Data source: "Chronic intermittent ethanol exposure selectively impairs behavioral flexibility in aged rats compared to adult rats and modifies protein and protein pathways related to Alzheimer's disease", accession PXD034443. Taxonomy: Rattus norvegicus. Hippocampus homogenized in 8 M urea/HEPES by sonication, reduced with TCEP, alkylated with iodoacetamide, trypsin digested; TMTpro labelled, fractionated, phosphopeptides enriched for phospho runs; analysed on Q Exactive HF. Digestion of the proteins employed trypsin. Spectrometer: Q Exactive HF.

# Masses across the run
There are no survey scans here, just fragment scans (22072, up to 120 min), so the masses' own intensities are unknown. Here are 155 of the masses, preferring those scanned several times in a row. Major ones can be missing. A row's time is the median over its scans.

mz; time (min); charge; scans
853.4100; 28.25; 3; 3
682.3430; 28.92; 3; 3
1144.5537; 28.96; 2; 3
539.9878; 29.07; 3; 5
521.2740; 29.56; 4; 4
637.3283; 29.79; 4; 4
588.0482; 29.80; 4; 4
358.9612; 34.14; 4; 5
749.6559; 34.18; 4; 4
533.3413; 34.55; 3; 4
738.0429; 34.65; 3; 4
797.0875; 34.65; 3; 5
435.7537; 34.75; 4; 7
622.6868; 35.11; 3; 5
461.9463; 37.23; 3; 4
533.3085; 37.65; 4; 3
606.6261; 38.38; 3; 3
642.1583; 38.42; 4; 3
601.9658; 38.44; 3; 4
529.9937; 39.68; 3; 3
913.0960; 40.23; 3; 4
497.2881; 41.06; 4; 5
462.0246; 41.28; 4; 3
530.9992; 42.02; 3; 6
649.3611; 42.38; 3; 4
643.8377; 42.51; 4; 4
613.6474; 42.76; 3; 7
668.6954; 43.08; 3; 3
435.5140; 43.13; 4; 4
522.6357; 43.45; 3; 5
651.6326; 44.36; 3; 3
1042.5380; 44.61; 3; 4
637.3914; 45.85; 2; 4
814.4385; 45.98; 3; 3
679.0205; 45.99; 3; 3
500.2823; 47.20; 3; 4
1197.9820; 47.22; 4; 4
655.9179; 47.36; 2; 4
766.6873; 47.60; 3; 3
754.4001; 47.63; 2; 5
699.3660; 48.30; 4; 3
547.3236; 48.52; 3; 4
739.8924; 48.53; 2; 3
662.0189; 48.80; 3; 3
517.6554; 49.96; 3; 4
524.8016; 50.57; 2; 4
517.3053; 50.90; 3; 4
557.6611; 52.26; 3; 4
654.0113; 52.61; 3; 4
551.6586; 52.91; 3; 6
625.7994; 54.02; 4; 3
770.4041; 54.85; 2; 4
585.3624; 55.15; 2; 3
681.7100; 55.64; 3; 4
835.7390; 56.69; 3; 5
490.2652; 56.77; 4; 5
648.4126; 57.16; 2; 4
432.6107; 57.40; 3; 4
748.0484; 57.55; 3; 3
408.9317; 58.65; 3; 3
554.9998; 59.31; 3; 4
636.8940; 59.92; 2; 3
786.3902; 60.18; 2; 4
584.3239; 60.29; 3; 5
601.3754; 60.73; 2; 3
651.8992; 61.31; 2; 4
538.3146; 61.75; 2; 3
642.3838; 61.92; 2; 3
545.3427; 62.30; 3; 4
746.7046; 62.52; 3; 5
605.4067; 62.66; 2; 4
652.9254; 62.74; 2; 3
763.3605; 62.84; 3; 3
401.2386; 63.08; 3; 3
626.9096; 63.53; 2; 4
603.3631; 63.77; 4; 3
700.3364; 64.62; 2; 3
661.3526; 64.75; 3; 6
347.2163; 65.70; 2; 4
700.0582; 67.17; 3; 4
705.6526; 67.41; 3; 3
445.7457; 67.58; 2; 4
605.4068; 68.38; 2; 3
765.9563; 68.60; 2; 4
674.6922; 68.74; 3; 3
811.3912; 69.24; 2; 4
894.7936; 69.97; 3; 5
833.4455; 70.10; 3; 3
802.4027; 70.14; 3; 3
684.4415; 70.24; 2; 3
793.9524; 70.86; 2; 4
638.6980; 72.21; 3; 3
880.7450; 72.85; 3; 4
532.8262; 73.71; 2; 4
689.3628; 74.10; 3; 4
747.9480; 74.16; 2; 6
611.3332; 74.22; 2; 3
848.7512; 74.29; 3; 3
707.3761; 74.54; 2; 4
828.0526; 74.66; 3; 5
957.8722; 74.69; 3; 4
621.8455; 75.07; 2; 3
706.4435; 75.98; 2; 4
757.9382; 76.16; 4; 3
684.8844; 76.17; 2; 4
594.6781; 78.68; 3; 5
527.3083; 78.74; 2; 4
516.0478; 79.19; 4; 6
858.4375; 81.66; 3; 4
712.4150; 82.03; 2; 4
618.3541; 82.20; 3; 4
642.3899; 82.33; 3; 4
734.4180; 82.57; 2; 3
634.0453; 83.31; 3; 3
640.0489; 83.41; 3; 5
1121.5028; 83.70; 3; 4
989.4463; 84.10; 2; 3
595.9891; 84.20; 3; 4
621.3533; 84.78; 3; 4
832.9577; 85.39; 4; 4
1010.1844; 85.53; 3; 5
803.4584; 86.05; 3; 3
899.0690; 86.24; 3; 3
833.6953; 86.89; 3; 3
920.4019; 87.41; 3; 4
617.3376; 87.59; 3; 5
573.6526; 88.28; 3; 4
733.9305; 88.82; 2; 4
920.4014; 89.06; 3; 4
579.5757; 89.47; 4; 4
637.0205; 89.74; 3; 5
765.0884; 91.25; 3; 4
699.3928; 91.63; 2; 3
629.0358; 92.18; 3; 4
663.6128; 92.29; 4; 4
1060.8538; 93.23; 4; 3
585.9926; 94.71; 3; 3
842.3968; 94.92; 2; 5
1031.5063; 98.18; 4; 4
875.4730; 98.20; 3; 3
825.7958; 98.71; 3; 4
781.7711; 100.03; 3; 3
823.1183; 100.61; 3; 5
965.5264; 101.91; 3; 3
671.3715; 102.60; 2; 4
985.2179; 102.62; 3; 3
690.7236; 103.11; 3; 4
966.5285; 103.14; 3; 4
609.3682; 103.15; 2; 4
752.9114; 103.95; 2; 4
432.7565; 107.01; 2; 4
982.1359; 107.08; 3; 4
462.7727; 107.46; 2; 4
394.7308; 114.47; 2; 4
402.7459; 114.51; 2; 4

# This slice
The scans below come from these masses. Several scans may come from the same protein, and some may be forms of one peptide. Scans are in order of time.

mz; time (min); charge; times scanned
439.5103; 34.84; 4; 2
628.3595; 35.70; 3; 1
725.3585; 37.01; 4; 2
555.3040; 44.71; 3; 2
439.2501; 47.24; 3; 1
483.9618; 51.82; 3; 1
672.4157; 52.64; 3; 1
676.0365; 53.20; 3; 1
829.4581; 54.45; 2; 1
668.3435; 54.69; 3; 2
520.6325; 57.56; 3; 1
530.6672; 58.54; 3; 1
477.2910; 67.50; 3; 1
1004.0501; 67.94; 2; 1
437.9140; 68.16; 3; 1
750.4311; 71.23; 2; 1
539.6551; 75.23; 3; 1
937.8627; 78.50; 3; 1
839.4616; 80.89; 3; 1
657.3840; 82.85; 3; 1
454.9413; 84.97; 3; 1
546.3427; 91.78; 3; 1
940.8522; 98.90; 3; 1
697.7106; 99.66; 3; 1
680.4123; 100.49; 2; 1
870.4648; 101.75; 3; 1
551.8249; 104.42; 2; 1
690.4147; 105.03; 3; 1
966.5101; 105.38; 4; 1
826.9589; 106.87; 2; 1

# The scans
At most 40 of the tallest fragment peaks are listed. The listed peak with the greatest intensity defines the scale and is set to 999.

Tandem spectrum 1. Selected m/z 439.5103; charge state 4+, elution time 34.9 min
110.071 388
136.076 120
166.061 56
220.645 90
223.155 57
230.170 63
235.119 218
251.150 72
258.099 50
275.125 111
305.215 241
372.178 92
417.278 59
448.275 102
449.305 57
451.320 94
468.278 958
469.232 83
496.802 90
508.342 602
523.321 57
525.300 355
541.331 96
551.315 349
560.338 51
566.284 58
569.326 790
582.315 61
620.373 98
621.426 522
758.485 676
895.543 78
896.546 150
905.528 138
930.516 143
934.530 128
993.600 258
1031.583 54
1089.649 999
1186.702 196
Best hit: (tmtpro)-YTPPPHHLGK(tmtpro) (0.99)
Source protein: NADH dehydrogenase [ubiquinone] iron-sulfur protein 5 (rCG_31129, A6IS32)
Labelled peaks: 451.320 = y1 | 508.342 = y2 | 621.426 = y3 | 758.485 = y4 | 895.543 = y5 | 448.275 = y5²⁺ | 496.802 = y6²⁺ | 1089.649 = y7 | 1186.702 = y8 | 468.278 = b1 | 569.326 = b2 | 551.315 = b2-H2O | 541.331 = a2 | 223.155 = int. HL-CO | 235.119 = int. PH | 251.150 = int. HL | 275.125 = int. HH | 372.178 = int. PHH | 469.232 = int. PPHH | 566.284 = int. PPPHH | 582.315 = int. PPHHL | 110.071 = immonium H | 136.076 = immonium Y | 305.215 = tag ion

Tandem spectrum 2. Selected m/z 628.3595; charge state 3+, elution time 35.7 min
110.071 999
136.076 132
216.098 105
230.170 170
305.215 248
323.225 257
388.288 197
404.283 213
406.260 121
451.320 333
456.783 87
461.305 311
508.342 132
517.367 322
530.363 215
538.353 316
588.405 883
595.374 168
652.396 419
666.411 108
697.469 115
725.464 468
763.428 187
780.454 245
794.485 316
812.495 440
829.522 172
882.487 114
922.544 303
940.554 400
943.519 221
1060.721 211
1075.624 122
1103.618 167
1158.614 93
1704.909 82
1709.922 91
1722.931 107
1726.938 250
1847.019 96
Best hit: (tmtpro)-VIAHSQYQNSK(tmtpro) (0.99)
Source protein: 5-formyltetrahydrofolate cyclo-ligase (Mthfs, A0ABK0LXC0)
Labelled peaks: 451.320 = y1 | 538.353 = y2 | 652.396 = y3 | 780.454 = y4 | 943.519 = y5 | 1158.614 = y7 | 404.283 = b1 | 517.367 = b2 | 588.405 = b3 | 725.464 = b4 | 812.495 = b5 | 940.554 = b6 | 1103.618 = b7 | 763.428 = y4-NH3 | 794.485 = b5-H2O | 922.544 = b6-H2O | 697.469 = a4 | 1075.624 = a7 | 216.098 = int. SQ | 110.071 = immonium H | 136.076 = immonium Y | 305.215 = tag ion

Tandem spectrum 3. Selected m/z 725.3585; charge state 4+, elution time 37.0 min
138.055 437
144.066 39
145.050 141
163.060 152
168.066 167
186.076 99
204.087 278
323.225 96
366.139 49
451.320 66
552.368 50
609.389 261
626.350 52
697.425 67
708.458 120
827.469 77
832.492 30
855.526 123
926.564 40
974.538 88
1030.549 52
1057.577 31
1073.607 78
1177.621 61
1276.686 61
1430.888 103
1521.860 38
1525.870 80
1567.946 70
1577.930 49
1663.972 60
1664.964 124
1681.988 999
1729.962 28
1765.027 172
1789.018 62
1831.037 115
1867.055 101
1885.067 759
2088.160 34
Best hit: (tmtpro)-N(HexNAc2Hex5)HSLAFVGTK(tmtpro) (0.90)
Source protein: Plexin-A4 (Plxna4, D3ZES7)
Labelled peaks: 451.320 = y1 | 552.368 = y2 | 609.389 = y3 | 708.458 = y4 | 855.526 = y5 | 926.564 = y6 | 827.469 = b5 | 974.538 = b6 | 1073.607 = b7 | 138.055 = oxonium HexNAc fragment | 144.066 = oxonium HexNAc fragment | 168.066 = oxonium HexNAc-2H2O | 186.076 = oxonium HexNAc-H2O | 204.087 = oxonium HexNAc | 366.139 = oxonium HexHexNAc | 1681.988 = Y0 | 1885.067 = Y1 | 2088.160 = Y2

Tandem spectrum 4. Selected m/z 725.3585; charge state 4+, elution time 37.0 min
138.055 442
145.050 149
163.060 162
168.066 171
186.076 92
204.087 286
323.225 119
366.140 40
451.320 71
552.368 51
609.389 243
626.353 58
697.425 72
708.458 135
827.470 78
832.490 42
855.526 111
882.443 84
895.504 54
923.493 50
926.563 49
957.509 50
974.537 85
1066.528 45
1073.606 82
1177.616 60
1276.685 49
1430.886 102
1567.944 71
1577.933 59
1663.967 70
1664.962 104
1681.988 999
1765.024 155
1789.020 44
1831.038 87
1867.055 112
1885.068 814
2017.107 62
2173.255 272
Best hit: (tmtpro)-N(HexNAc2Hex5)HSLAFVGTK(tmtpro) (0.90)
Source protein: Plexin-A4 (Plxna4, D3ZES7)
Labelled peaks: 451.320 = y1 | 552.368 = y2 | 609.389 = y3 | 708.458 = y4 | 855.526 = y5 | 926.563 = y6 | 827.470 = b5 | 974.537 = b6 | 1073.606 = b7 | 957.509 = b6-NH3 | 138.055 = oxonium HexNAc fragment | 168.066 = oxonium HexNAc-2H2O | 186.076 = oxonium HexNAc-H2O | 204.087 = oxonium HexNAc | 366.140 = oxonium HexHexNAc | 1681.988 = Y0 | 1885.068 = Y1

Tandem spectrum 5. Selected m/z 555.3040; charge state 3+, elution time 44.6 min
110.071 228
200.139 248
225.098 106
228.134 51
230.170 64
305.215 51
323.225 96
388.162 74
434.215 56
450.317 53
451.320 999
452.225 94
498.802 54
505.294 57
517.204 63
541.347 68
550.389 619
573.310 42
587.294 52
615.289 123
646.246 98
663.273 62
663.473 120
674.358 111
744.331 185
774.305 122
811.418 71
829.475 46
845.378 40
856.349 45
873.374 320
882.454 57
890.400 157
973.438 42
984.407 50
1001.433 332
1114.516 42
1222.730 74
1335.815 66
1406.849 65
Best hit: none found

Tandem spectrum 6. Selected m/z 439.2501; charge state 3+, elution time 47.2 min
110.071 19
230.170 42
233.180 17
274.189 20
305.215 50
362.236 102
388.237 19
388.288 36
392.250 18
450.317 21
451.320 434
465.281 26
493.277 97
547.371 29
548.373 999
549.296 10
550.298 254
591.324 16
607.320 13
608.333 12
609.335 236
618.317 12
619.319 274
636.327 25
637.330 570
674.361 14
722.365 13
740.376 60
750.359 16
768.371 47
Best hit: (tmtpro)-GMGSMPK(tmtpro) (0.99)
Source protein: Coronin-1B (Coro1b, O89046)
Labelled peaks: 451.320 = y1 | 548.373 = y2 | 362.236 = b1 | 493.277 = b2 | 550.298 = b3 | 637.330 = b4 | 768.371 = b5 | 619.319 = b4-H2O | 750.359 = b5-H2O | 465.281 = a2 | 609.335 = a4 | 740.376 = a5 | 305.215 = tag ion

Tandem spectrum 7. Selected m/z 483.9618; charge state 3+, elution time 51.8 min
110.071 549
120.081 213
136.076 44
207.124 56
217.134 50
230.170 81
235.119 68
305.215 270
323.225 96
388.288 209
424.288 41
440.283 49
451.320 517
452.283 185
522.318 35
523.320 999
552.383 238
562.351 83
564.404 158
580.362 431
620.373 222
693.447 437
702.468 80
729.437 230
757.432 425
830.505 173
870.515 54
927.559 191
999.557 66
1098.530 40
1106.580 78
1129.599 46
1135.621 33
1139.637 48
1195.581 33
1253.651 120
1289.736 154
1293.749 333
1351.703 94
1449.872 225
Best hit: (tmtpro)-FAPHLEK(tmtpro) (0.99)
Source protein: Ataxin-7-like protein 3 (Atxn7l3, D4A5H7)
Labelled peaks: 451.320 = y1 | 580.362 = y2 | 693.447 = y3 | 830.505 = y4 | 927.559 = y5 | 452.283 = b1 | 523.320 = b2 | 620.373 = b3 | 757.432 = b4 | 870.515 = b5 | 999.557 = b6 | 562.351 = y2-H2O | 424.288 = a1 | 729.437 = a4 | 1449.872 = prec | 207.124 = int. PH-CO | 235.119 = int. PH | 110.071 = immonium H | 120.081 = immonium F | 305.215 = tag ion

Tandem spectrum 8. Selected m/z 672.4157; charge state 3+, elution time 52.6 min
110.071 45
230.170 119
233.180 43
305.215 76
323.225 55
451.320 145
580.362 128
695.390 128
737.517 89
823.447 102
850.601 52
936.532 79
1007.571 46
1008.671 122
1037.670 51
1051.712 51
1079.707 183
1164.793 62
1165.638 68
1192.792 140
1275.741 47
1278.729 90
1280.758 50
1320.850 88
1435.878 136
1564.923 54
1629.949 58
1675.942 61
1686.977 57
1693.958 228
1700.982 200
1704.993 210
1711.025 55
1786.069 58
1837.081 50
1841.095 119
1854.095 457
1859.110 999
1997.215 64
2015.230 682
Best hit: (tmtpro)-K(tmtpro)LGTALQDEK(tmtpro) (0.99)
Source protein: Bridge-like lipid transfer protein family member 1 (Bltp1, F1LVK0)
Labelled peaks: 451.320 = y1 | 580.362 = y2 | 695.390 = y3 | 823.447 = y4 | 936.532 = y5 | 1007.571 = y6 | 1165.638 = y8 | 1278.729 = y9 | 737.517 = b1 | 850.601 = b2 | 1008.671 = b4 | 1079.707 = b5 | 1192.792 = b6 | 1320.850 = b7 | 1435.878 = b8 | 1564.923 = b9 | 1051.712 = a5 | 1164.793 = a6 | 2015.230 = prec | 305.215 = tag ion

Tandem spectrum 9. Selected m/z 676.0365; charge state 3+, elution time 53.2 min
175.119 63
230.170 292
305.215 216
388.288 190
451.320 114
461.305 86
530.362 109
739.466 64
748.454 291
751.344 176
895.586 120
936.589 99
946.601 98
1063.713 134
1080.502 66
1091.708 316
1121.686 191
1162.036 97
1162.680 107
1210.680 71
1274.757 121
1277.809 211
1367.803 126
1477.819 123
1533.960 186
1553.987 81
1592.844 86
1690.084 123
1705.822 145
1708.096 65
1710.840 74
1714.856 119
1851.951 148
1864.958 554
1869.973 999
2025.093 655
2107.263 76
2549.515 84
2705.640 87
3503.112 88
Best hit: (tmtpro)-EDSDLSELEK(tmtpro)PR (0.90)
Source protein: Isoform 3 of Sister chromatid cohesion protein PDS5 homolog B (Pds5b, Q6TRW4-3)
Labelled peaks: 175.119 = y1 | 946.601 = y5 | 1162.680 = y7 | 1477.819 = y10 | 1592.844 = y11 | 751.344 = b4 | 1080.502 = b7 | 305.215 = tag ion

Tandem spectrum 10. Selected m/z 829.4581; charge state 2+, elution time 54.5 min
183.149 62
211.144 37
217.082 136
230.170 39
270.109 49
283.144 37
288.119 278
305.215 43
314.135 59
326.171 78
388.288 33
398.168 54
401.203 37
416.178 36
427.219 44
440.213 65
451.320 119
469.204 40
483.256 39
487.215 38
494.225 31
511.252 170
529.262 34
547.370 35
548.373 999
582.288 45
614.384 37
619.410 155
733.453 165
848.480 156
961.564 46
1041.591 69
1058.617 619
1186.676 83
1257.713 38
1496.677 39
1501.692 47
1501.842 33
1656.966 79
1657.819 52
Best hit: SEALAGAPLDNAPK(tmtpro) (0.99)
Source protein: Large ribosomal subunit protein bL12m (Mrpl12, D3ZXF9)
Labelled peaks: 451.320 = y1 | 548.373 = y2 | 619.410 = y3 | 733.453 = y4 | 848.480 = y5 | 961.564 = y6 | 1058.617 = y7 | 1186.676 = y9 | 1257.713 = y10 | 217.082 = b2 | 288.119 = b3 | 401.203 = b4 | 529.262 = b6 | 1041.591 = y7-NH3 | 270.109 = b3-H2O | 511.252 = b6-H2O | 582.288 = b7-H2O | 183.149 = int. PL-CO | 211.144 = int. PL | 326.171 = int. PLD | 398.168 = int. DNAP | 440.213 = int. PLDN | 305.215 = tag ion

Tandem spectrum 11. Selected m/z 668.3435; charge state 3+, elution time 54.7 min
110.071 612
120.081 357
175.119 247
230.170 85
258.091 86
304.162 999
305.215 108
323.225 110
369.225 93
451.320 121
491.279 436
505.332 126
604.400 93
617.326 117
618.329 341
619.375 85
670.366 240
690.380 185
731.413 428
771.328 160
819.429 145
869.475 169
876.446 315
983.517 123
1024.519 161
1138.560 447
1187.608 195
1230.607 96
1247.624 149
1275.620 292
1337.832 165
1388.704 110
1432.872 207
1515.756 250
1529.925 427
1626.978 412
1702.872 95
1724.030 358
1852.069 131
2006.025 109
Best hit: (tmtpro)-GEPTEGFNHLVVDER (0.90)
Source protein: Plexin-A4 (Plxna4, D3ZES7)
Labelled peaks: 175.119 = y1 | 304.162 = y2 | 617.326 = y5 | 491.279 = b2 | 110.071 = immonium H | 120.081 = immonium F | 305.215 = tag ion

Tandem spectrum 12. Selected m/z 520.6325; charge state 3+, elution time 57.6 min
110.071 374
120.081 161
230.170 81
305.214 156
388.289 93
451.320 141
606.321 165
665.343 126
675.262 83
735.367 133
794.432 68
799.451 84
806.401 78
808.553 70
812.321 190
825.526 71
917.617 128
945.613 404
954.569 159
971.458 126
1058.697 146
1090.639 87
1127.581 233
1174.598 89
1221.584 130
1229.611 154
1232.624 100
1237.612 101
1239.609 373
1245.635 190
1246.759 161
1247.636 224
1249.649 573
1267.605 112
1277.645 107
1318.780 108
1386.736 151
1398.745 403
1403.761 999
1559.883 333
Best hit: (tmtpro)-WDEAFRK(tmtpro) (0.90)
Source protein: DNA repair nuclease/redox regulator APEX1 (Apex1, P43138)
Labelled peaks: 451.320 = y1 | 825.526 = y4 | 954.569 = y5 | 606.321 = b2 | 735.367 = b3 | 806.401 = b4 | 1559.883 = prec | 120.081 = immonium F | 305.214 = tag ion

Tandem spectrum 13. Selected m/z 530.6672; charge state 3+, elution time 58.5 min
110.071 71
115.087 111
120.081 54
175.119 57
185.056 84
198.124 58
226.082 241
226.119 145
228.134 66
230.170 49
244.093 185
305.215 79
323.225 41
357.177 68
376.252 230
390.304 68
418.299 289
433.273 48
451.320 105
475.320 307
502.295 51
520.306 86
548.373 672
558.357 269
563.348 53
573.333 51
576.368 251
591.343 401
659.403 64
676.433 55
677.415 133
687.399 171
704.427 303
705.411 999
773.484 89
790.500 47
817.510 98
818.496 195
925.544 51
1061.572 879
Best hit: (tmtpro)-QSAILPQPK(tmtpro) (0.99)
Source protein: Protein SET (Set, Q63945)
Labelled peaks: 451.320 = y1 | 548.373 = y2 | 676.433 = y3 | 773.484 = y4 | 433.273 = b1 | 520.306 = b2 | 591.343 = b3 | 704.427 = b4 | 817.510 = b5 | 659.403 = y3-NH3 | 502.295 = b2-H2O | 573.333 = b3-H2O | 687.399 = b4-NH3 | 563.348 = a3 | 305.215 = tag ion

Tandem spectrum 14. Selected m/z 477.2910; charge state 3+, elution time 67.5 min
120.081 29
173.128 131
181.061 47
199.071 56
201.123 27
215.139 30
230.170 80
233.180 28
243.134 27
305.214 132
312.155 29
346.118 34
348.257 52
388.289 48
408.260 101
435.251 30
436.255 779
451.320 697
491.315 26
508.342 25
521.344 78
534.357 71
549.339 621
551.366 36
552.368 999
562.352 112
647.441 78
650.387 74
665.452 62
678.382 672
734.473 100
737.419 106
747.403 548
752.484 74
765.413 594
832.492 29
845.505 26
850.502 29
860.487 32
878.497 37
Best hit: (tmtpro)-MIESLTK(tmtpro) (0.99)
Source protein: RuvB-like helicase (Ruvbl2, A0A8I6AAZ0)
Labelled peaks: 451.320 = y1 | 552.368 = y2 | 665.452 = y3 | 752.484 = y4 | 436.255 = b1 | 549.339 = b2 | 678.382 = b3 | 765.413 = b4 | 878.497 = b5 | 534.357 = y2-H2O | 647.441 = y3-H2O | 734.473 = y4-H2O | 747.403 = b4-H2O | 860.487 = b5-H2O | 408.260 = a1 | 521.344 = a2 | 650.387 = a3 | 737.419 = a4 | 850.502 = a5 | 173.128 = int. SL-CO | 201.123 = int. SL | 215.139 = int. LT | 243.134 = int. IE | 305.214 = tag ion

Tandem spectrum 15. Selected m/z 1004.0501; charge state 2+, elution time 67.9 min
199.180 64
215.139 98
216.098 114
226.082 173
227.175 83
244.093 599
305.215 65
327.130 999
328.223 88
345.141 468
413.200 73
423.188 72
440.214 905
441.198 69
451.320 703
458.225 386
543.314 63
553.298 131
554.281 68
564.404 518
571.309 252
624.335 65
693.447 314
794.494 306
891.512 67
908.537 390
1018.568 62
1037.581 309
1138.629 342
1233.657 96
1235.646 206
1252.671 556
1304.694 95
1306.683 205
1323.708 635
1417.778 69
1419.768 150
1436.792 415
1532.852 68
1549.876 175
Best hit: NETIILANTENTELK(tmtpro) (0.99)
Source protein: Twinfilin-1 (Twf1, Q5RJR2)
Labelled peaks: 451.320 = y1 | 564.404 = y2 | 693.447 = y3 | 794.494 = y4 | 908.537 = y5 | 1037.581 = y6 | 1138.629 = y7 | 1252.671 = y8 | 1323.708 = y9 | 1436.792 = y10 | 1549.876 = y11 | 244.093 = b2 | 345.141 = b3 | 458.225 = b4 | 571.309 = b5 | 891.512 = y5-NH3 | 1235.646 = y8-NH3 | 1306.683 = y9-NH3 | 1419.768 = y10-NH3 | 1532.852 = y11-NH3 | 226.082 = b2-H2O | 327.130 = b3-H2O | 440.214 = b4-H2O | 441.198 = b4-NH3 | 553.298 = b5-H2O | 554.281 = b5-NH3 | 216.098 = a2 | 543.314 = a5 | 199.180 = int. II-CO | 215.139 = int. TI | 227.175 = int. II | 328.223 = int. TII | 305.215 = tag ion

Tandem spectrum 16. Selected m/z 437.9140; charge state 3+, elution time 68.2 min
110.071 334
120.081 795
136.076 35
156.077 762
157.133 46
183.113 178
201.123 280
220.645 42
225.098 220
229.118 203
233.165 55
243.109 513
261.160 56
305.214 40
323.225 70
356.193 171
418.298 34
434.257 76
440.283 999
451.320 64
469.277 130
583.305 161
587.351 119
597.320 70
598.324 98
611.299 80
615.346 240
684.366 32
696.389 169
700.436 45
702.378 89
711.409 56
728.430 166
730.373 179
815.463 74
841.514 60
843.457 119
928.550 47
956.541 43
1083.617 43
Best hit: (tmtpro)-LDYFLLSH (0.99)
Source protein: DNA repair nuclease/redox regulator APEX1 (Apex1, P43138)
Labelled peaks: 156.077 = y1 | 243.109 = y2 | 356.193 = y3 | 469.277 = y4 | 418.298 = b1 | 696.389 = b3 | 843.457 = b4 | 956.541 = b5 | 225.098 = y2-H2O | 815.463 = a4 | 928.550 = a5 | 183.113 = int. LS-H2O | 201.123 = int. LS | 233.165 = int. FL-CO | 261.160 = int. FL | 110.071 = immonium H | 120.081 = immonium F | 136.076 = immonium Y | 305.214 = tag ion

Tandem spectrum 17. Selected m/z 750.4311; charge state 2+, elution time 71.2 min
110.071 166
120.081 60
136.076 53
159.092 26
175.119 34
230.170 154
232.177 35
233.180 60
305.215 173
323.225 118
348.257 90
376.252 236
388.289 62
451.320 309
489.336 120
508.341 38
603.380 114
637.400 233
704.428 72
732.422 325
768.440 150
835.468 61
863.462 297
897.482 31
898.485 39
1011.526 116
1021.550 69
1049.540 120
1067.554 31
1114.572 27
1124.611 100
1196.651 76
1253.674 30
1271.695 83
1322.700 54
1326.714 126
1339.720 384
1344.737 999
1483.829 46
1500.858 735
Best hit: (tmtpro)-ALNEMWK(tmtpro) (0.99)
Source protein: Isoform 3 of Sister chromatid cohesion protein PDS5 homolog B (Pds5b, Q6TRW4-3) (or a close relative)
Labelled peaks: 451.320 = y1 | 637.400 = y2 | 768.440 = y3 | 897.482 = y4 | 1011.526 = y5 | 1124.611 = y6 | 376.252 = b1 | 489.336 = b2 | 603.380 = b3 | 732.422 = b4 | 863.462 = b5 | 1049.540 = b6 | 348.257 = a1 | 704.428 = a4 | 835.468 = a5 | 1021.550 = a6 | 159.092 = immonium W | 305.215 = tag ion

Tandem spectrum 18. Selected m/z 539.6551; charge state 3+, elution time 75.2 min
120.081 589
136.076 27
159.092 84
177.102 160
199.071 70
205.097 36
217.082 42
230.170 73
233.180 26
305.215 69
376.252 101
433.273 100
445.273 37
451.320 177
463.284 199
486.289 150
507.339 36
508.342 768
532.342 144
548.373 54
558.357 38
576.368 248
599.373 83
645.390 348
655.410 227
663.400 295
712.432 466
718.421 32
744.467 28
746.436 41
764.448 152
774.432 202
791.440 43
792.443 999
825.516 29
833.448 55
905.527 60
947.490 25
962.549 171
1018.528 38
Best hit: (tmtpro)-ASLSEIGFGK(tmtpro) (0.99)
Source protein: Cyclin-dependent kinase 17 (Cdk17, O35831)
Labelled peaks: 451.320 = y1 | 508.342 = y2 | 655.410 = y3 | 712.432 = y4 | 825.516 = y5 | 376.252 = b1 | 463.284 = b2 | 576.368 = b3 | 663.400 = b4 | 792.443 = b5 | 905.527 = b6 | 962.549 = b7 | 445.273 = b2-H2O | 558.357 = b3-H2O | 645.390 = b4-H2O | 774.432 = b5-H2O | 548.373 = a3 | 764.448 = a5 | 177.102 = int. GF-CO | 199.071 = int. SE-H2O | 205.097 = int. GF | 217.082 = int. SE | 120.081 = immonium F | 305.215 = tag ion

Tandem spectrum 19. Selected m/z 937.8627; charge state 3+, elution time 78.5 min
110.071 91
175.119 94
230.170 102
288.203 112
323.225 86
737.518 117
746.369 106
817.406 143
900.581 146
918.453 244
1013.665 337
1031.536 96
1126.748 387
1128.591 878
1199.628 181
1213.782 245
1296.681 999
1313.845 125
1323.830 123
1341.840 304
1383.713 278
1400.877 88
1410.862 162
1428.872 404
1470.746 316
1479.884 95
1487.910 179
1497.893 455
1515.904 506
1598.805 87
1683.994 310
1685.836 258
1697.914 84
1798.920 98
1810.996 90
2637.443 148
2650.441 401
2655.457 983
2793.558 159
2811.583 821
Best hit: (tmtpro)-K(tmtpro)YLLSQSSPAPLTAAEEELR (0.99)
Source protein: Twinfilin-1 (Twf1, Q5RJR2)
Labelled peaks: 175.119 = y1 | 288.203 = y2 | 746.369 = y6 | 817.406 = y7 | 918.453 = y8 | 1031.536 = y9 | 1128.591 = y10 | 1199.628 = y11 | 1296.681 = y12 | 1383.713 = y13 | 1470.746 = y14 | 1598.805 = y15 | 1685.836 = y16 | 1798.920 = y17 | 737.518 = b1 | 900.581 = b2 | 1013.665 = b3 | 1126.748 = b4 | 1213.782 = b5 | 1341.840 = b6 | 1428.872 = b7 | 1515.904 = b8 | 1683.994 = b10 | 1323.830 = b6-H2O | 1410.862 = b7-H2O | 1497.893 = b8-H2O | 1313.845 = a6 | 1400.877 = a7 | 1487.910 = a8 | 2811.583 = prec

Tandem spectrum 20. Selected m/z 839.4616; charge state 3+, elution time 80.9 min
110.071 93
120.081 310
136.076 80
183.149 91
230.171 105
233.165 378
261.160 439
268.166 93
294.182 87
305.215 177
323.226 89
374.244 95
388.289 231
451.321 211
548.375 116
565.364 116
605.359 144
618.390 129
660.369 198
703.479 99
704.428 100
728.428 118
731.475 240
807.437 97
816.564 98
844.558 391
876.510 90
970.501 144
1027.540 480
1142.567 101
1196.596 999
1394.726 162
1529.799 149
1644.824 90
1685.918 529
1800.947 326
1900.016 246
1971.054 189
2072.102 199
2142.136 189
Best hit: LFIATAVDGK(tmtpro)PEYFPTISSR (0.99)
Source protein: Plexin-A4 (Plxna4, D3ZES7)
Labelled peaks: 660.369 = y6 | 807.437 = y7 | 970.501 = y8 | 1196.596 = y10 | 1685.918 = y12 | 1800.947 = y13 | 1900.016 = y14 | 1971.054 = y15 | 2072.102 = y16 | 261.160 = b2 | 374.244 = b3 | 1027.540 = y16-H2O²⁺ | 233.165 = a2 | 605.359 = int. DGK(tmtpro) | 704.428 = int. VDGK(tmtpro) | 120.081 = immonium F | 136.076 = immonium Y | 305.215 = tag ion

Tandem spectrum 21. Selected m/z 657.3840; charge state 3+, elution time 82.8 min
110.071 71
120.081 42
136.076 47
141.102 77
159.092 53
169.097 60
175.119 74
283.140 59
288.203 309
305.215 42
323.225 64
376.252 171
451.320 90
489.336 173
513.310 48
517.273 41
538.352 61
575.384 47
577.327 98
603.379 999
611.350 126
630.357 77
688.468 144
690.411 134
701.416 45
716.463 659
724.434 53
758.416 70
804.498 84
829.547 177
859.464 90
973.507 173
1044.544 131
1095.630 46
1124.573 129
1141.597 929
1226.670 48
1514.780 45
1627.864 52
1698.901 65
Best hit: (tmtpro)-AINLLPANTQINDIR (0.99)
Source protein: VPS39 subunit of HOPS complex (Vps39, A0A0G2KA50)
Labelled peaks: 175.119 = y1 | 288.203 = y2 | 517.273 = y4 | 630.357 = y5 | 758.416 = y6 | 859.464 = y7 | 973.507 = y8 | 1044.544 = y9 | 1141.597 = y10 | 376.252 = b1 | 489.336 = b2 | 603.379 = b3 | 716.463 = b4 | 829.547 = b5 | 1124.573 = y10-NH3 | 575.384 = a3 | 688.468 = a4 | 141.102 = int. PA-CO | 169.097 = int. PA | 283.140 = int. PAN | 305.215 = tag ion

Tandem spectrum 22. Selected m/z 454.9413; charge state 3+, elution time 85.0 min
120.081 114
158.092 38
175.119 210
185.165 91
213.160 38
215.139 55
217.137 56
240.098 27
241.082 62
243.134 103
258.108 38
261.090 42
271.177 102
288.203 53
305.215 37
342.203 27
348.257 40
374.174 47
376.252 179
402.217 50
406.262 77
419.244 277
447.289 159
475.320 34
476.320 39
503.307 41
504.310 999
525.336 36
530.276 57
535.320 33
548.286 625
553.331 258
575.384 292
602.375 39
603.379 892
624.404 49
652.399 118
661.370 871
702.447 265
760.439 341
Best hit: (tmtpro)-AAGVVLEMIR (0.99)
Source protein: RuvB-like helicase (Ruvbl2, A0A8I6AAZ0)
Labelled peaks: 175.119 = y1 | 288.203 = y2 | 419.244 = y3 | 548.286 = y4 | 661.370 = y5 | 760.439 = y6 | 376.252 = b1 | 447.289 = b2 | 504.310 = b3 | 603.379 = b4 | 702.447 = b5 | 158.092 = y1-NH3 | 271.177 = y2-NH3 | 402.217 = y3-NH3 | 530.276 = y4-H2O | 348.257 = a1 | 476.320 = a3 | 575.384 = a4 | 185.165 = int. VL-CO | 213.160 = int. VL | 215.139 = int. LE-CO | 243.134 = int. LE | 261.090 = int. EM | 342.203 = int. VLE | 374.174 = int. LEM | 305.215 = tag ion

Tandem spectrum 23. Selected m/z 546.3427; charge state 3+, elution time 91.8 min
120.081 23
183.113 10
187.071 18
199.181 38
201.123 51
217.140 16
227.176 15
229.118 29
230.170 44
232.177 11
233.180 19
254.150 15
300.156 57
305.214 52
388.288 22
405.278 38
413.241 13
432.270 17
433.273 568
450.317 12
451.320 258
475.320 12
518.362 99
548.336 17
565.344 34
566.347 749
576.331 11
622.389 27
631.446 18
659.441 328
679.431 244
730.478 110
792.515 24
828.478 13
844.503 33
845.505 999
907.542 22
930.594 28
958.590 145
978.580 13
Best hit: (tmtpro)-QLLADLIDK(tmtpro) (0.99)
Source protein: Plexin-A4 (Plxna4, D3ZES7)
Labelled peaks: 451.320 = y1 | 566.347 = y2 | 679.431 = y3 | 792.515 = y4 | 907.542 = y5 | 978.580 = y6 | 433.273 = b1 | 659.441 = b3 | 730.478 = b4 | 845.505 = b5 | 958.590 = b6 | 548.336 = y2-H2O | 828.478 = b5-NH3 | 405.278 = a1 | 518.362 = a2 | 631.446 = a3 | 930.594 = a6 | 187.071 = int. AD | 199.181 = int. LL-CO | 201.123 = int. DL-CO | 227.176 = int. LL | 229.118 = int. DL | 300.156 = int. LAD | 413.241 = int. LLAD | 305.214 = tag ion

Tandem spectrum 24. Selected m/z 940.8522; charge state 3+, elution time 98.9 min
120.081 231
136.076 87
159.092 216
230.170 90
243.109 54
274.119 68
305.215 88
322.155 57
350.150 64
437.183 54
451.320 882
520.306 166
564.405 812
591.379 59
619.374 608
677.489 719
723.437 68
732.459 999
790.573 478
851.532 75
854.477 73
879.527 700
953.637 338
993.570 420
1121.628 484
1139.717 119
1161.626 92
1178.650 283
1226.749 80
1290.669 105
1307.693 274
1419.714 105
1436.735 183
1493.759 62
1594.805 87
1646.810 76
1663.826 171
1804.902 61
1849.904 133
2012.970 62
Best hit: (tmtpro)-GGTVLFNQGEEGTSWYIILK(tmtpro) (0.99)
Source protein: Rap guanine nucleotide exchange factor 4 (Rapgef4, D3KR63)
Labelled peaks: 451.320 = y1 | 564.405 = y2 | 677.489 = y3 | 790.573 = y4 | 953.637 = y5 | 1139.717 = y6 | 1226.749 = y7 | 520.306 = b3 | 619.374 = b4 | 732.459 = b5 | 879.527 = b6 | 993.570 = b7 | 1121.628 = b8 | 1178.650 = b9 | 1307.693 = b10 | 1436.735 = b11 | 1493.759 = b12 | 1594.805 = b13 | 1161.626 = b9-NH3 | 1290.669 = b10-NH3 | 1419.714 = b11-NH3 | 1663.826 = b14-H2O | 1849.904 = b15-H2O | 2012.970 = b16-H2O | 591.379 = a4 | 851.532 = a6 | 243.109 = int. NQ | 274.119 = int. SW | 322.155 = int. WY-CO | 350.150 = int. WY | 437.183 = int. SWY | 120.081 = immonium F | 136.076 = immonium Y | 159.092 = immonium W | 305.215 = tag ion

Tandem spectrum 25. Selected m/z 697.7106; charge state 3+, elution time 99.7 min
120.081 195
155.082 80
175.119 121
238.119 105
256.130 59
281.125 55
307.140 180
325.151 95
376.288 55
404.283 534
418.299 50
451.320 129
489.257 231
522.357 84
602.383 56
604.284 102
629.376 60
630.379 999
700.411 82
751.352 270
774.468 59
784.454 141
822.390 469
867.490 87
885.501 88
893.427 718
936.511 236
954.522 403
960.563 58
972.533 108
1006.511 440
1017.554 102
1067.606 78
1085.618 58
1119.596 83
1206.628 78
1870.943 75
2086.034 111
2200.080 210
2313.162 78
Best hit: unidentified

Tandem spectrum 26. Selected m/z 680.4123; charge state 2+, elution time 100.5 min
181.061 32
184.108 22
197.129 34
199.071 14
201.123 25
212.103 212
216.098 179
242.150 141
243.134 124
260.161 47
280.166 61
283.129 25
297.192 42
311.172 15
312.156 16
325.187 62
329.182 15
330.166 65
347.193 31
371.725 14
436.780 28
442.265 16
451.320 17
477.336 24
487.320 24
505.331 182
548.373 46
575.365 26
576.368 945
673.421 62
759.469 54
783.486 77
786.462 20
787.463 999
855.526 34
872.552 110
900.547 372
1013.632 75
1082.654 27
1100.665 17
Best hit: not identified

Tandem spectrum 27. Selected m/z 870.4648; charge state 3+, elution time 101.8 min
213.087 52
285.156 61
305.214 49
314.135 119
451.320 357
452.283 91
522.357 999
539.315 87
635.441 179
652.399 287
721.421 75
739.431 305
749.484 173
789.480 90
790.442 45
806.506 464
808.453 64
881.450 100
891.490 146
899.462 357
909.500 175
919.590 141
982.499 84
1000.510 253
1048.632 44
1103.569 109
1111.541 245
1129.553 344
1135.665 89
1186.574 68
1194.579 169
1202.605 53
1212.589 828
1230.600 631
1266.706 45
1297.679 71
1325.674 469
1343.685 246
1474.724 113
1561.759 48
Best hit: (tmtpro)-FSLSC(cam)TETLMSELGNIAK(tmtpro) (0.99)
Source protein: Guanine deaminase (Gda, Q9WTT6)
Labelled peaks: 451.320 = y1 | 522.357 = y2 | 635.441 = y3 | 749.484 = y4 | 806.506 = y5 | 919.590 = y6 | 1048.632 = y7 | 1135.665 = y8 | 1266.706 = y9 | 452.283 = b1 | 539.315 = b2 | 652.399 = b3 | 739.431 = b4 | 899.462 = b5 | 1000.510 = b6 | 1129.553 = b7 | 1230.600 = b8 | 1343.685 = b9 | 1474.724 = b10 | 1561.759 = b11 | 789.480 = y5-NH3 | 721.421 = b4-H2O | 881.450 = b5-H2O | 982.499 = b6-H2O | 1111.541 = b7-H2O | 1212.589 = b8-H2O | 1325.674 = b9-H2O | 1202.605 = a8 | 285.156 = int. LGN | 305.214 = tag ion

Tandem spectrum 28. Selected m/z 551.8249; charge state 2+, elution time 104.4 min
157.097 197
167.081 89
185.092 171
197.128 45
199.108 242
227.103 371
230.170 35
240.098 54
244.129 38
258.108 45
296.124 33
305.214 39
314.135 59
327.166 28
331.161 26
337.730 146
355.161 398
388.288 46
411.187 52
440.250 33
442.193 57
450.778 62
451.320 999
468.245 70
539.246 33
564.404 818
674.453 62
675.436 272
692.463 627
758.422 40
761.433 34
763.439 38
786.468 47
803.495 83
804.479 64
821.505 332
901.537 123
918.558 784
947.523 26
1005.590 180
Best hit: (ac)-SASPGLPK(tmtpro) (0.80); alternatively (ac)-SASPGPLK(tmtpro) (0.10)
These differ by one swap of neighbours.
Source protein: Protein SET (Set, Q63945) (or a close relative), if the peptide is right
Labelled peaks, taking the likeliest candidate: 451.320 = y1 | 442.193 = b5 | 305.214 = tag ion

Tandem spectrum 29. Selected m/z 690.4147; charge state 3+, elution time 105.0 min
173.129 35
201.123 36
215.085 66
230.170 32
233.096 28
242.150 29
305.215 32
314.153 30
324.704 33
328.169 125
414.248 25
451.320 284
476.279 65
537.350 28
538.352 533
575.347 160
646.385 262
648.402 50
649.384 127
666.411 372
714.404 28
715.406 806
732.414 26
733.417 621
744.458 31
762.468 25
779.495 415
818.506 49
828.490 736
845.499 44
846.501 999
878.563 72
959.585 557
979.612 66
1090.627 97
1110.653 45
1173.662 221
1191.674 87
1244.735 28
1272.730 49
Best hit: (tmtpro)-GNVASLIMTVLQSK(tmtpro) (0.99)
Source protein: Plexin-A4 (Plxna4, D3ZES7)
Labelled peaks: 451.320 = y1 | 538.352 = y2 | 666.411 = y3 | 779.495 = y4 | 878.563 = y5 | 979.612 = y6 | 1110.653 = y7 | 476.279 = b2 | 575.347 = b3 | 646.385 = b4 | 733.417 = b5 | 846.501 = b6 | 959.585 = b7 | 1090.627 = b8 | 1191.674 = b9 | 648.402 = y3-H2O | 649.384 = y3-NH3 | 324.704 = y3-H2O²⁺ | 762.468 = y4-NH3 | 845.499 = y13-H2O²⁺ | 715.406 = b5-H2O | 828.490 = b6-H2O | 1173.662 = b9-H2O | 1272.730 = b10-H2O | 818.506 = a6 | 173.129 = int. SL-CO | 201.123 = int. SL | 215.085 = int. MT-H2O | 233.096 = int. MT | 242.150 = int. LQ | 305.215 = tag ion

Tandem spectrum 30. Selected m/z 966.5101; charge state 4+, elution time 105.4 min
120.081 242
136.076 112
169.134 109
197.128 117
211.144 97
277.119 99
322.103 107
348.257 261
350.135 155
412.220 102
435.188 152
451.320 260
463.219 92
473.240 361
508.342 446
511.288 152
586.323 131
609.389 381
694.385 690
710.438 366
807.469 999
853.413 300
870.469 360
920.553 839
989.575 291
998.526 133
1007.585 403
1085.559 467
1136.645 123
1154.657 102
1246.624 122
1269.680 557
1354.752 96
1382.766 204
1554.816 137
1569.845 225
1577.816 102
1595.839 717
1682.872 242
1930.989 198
Best hit: (tmtpro)-FGGQLLSFDIGDQPVFEIPLSNVSQC(cam)TTGK(tmtpro) (0.99)
Source protein: FACT complex subunit SSRP1 (Ssrp1, Q04931)
Labelled peaks: 451.320 = y1 | 508.342 = y2 | 609.389 = y3 | 710.438 = y4 | 870.469 = y5 | 998.526 = y6 | 1085.559 = y7 | 1595.839 = y12 | 694.385 = b4 | 807.469 = b5 | 920.553 = b6 | 1007.585 = b7 | 1154.657 = b8 | 1269.680 = b9 | 1382.766 = b10 | 1554.816 = b12 | 1682.872 = b13 | 1577.816 = y12-H2O | 989.575 = b7-H2O | 1136.645 = b8-H2O | 169.134 = int. PV-CO | 197.128 = int. PV | 211.144 = int. IP | 277.119 = int. FE | 350.135 = int. SFD | 412.220 = int. PLSN | 463.219 = int. LSFD | 473.240 = int. PVFE | 511.288 = int. PLSNV | 586.323 = int. PVFEI | 120.081 = immonium F

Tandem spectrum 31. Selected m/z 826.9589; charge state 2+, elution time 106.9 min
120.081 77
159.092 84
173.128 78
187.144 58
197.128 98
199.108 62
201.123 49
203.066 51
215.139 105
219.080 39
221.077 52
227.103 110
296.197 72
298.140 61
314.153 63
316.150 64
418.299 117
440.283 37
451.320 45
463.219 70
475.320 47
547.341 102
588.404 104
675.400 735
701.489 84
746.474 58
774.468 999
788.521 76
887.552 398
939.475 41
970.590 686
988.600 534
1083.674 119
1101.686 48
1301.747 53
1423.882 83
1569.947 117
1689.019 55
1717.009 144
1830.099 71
Best hit: (tmtpro)-LEQVITLMSLDS (0.99)
Source protein: Plexin-A4 (Plxna4, D3ZES7)
Labelled peaks: 221.077 = y2 | 418.299 = b1 | 547.341 = b2 | 675.400 = b3 | 774.468 = b4 | 887.552 = b5 | 988.600 = b6 | 1101.686 = b7 | 203.066 = y2-H2O | 316.150 = y3-H2O | 970.590 = b6-H2O | 1083.674 = b7-H2O | 1301.747 = b9-H2O | 746.474 = a4 | 173.128 = int. SL-CO | 187.144 = int. IT-CO | 197.128 = int. IT-H2O | 201.123 = int. SL | 215.139 = int. IT | 219.080 = int. MS

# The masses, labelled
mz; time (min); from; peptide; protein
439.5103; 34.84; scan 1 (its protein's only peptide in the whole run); (tmtpro)-YTPPPHHLGK(tmtpro); NADH dehydrogenase [ubiquinone] iron-sulfur protein 5 (A6IS32) (rests on one peptide)
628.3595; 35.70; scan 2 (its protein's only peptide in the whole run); (tmtpro)-VIAHSQYQNSK(tmtpro); Mthfs (rests on one peptide)
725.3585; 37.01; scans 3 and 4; (tmtpro)-N(HexNAc2Hex5)HSLAFVGTK(tmtpro); Plxna4
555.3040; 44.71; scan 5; no label; -
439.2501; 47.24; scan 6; (tmtpro)-GMGSMPK(tmtpro); Coro1b
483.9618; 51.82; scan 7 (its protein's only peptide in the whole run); (tmtpro)-FAPHLEK(tmtpro); Atxn7l3 (rests on one peptide)
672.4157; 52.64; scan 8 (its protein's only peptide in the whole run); (tmtpro)-K(tmtpro)LGTALQDEK(tmtpro); Bltp1 (rests on one peptide)
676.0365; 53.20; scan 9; (tmtpro)-EDSDLSELEK(tmtpro)PR; Pds5b
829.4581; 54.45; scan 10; SEALAGAPLDNAPK(tmtpro); Mrpl12
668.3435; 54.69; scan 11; (tmtpro)-GEPTEGFNHLVVDER; Plxna4
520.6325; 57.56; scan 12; (tmtpro)-WDEAFRK(tmtpro); Apex1
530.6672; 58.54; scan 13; (tmtpro)-QSAILPQPK(tmtpro); Set
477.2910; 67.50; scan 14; (tmtpro)-MIESLTK(tmtpro); Ruvbl2
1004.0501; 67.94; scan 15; NETIILANTENTELK(tmtpro); Twf1
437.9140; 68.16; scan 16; (tmtpro)-LDYFLLSH; Apex1
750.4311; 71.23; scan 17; (tmtpro)-ALNEMWK(tmtpro); Pds5b (or a close relative)
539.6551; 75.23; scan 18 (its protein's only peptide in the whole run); (tmtpro)-ASLSEIGFGK(tmtpro); Cdk17 (rests on one peptide)
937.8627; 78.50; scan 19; (tmtpro)-K(tmtpro)YLLSQSSPAPLTAAEEELR; Twf1
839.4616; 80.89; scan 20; LFIATAVDGK(tmtpro)PEYFPTISSR; Plxna4
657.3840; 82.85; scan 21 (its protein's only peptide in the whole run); (tmtpro)-AINLLPANTQINDIR; Vps39 (rests on one peptide)
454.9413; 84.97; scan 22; (tmtpro)-AAGVVLEMIR; Ruvbl2
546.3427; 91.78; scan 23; (tmtpro)-QLLADLIDK(tmtpro); Plxna4
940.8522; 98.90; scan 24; (tmtpro)-GGTVLFNQGEEGTSWYIILK(tmtpro); Rapgef4
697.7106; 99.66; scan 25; no label; -
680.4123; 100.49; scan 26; no label; -
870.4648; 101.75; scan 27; (tmtpro)-FSLSC(cam)TETLMSELGNIAK(tmtpro); Gda
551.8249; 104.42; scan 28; (ac)-SASPGLPK(tmtpro) (uncertain); Set (or a close relative), if the peptide is right
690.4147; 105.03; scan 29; (tmtpro)-GNVASLIMTVLQSK(tmtpro); Plxna4
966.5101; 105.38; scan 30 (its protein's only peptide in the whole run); (tmtpro)-FGGQLLSFDIGDQPVFEIPLSNVSQC(cam)TTGK(tmtpro); Ssrp1 (rests on one peptide)
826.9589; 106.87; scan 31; (tmtpro)-LEQVITLMSLDS; Plxna4

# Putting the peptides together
- Scans 3, 4, 11, 20, 23, 29 and 31: 6 peptides of Plexin-A4 (Plxna4, D3ZES7). These scans cover residues 44-58, 182-201, 441-450, 1383-1396, 1406-1414 and 1882-1893 of its 1893 residues.
- Scans 9 and 17: 2 peptides of Isoform 3 of Sister chromatid cohesion protein PDS5 homolog B (Pds5b, Q6TRW4-3). These scans cover residues 491-497 and 1202-1213 of its 1445 residues. 1 of the peptides could also come from a close relative.
- Scans 12 and 16: 2 peptides of DNA repair nuclease/redox regulator APEX1 (Apex1, P43138). These scans cover residues 187-193 and 281-288 of its 317 residues.
- Scans 14 and 22: 2 peptides of RuvB-like helicase (Ruvbl2, A0A8I6AAZ0). These scans cover residues 52-61 and 175-181 of its 476 residues.
- Scans 15 and 19: 2 peptides of Twinfilin-1 (Twf1, Q5RJR2). These scans cover residues 136-155 and 209-223 of its 350 residues.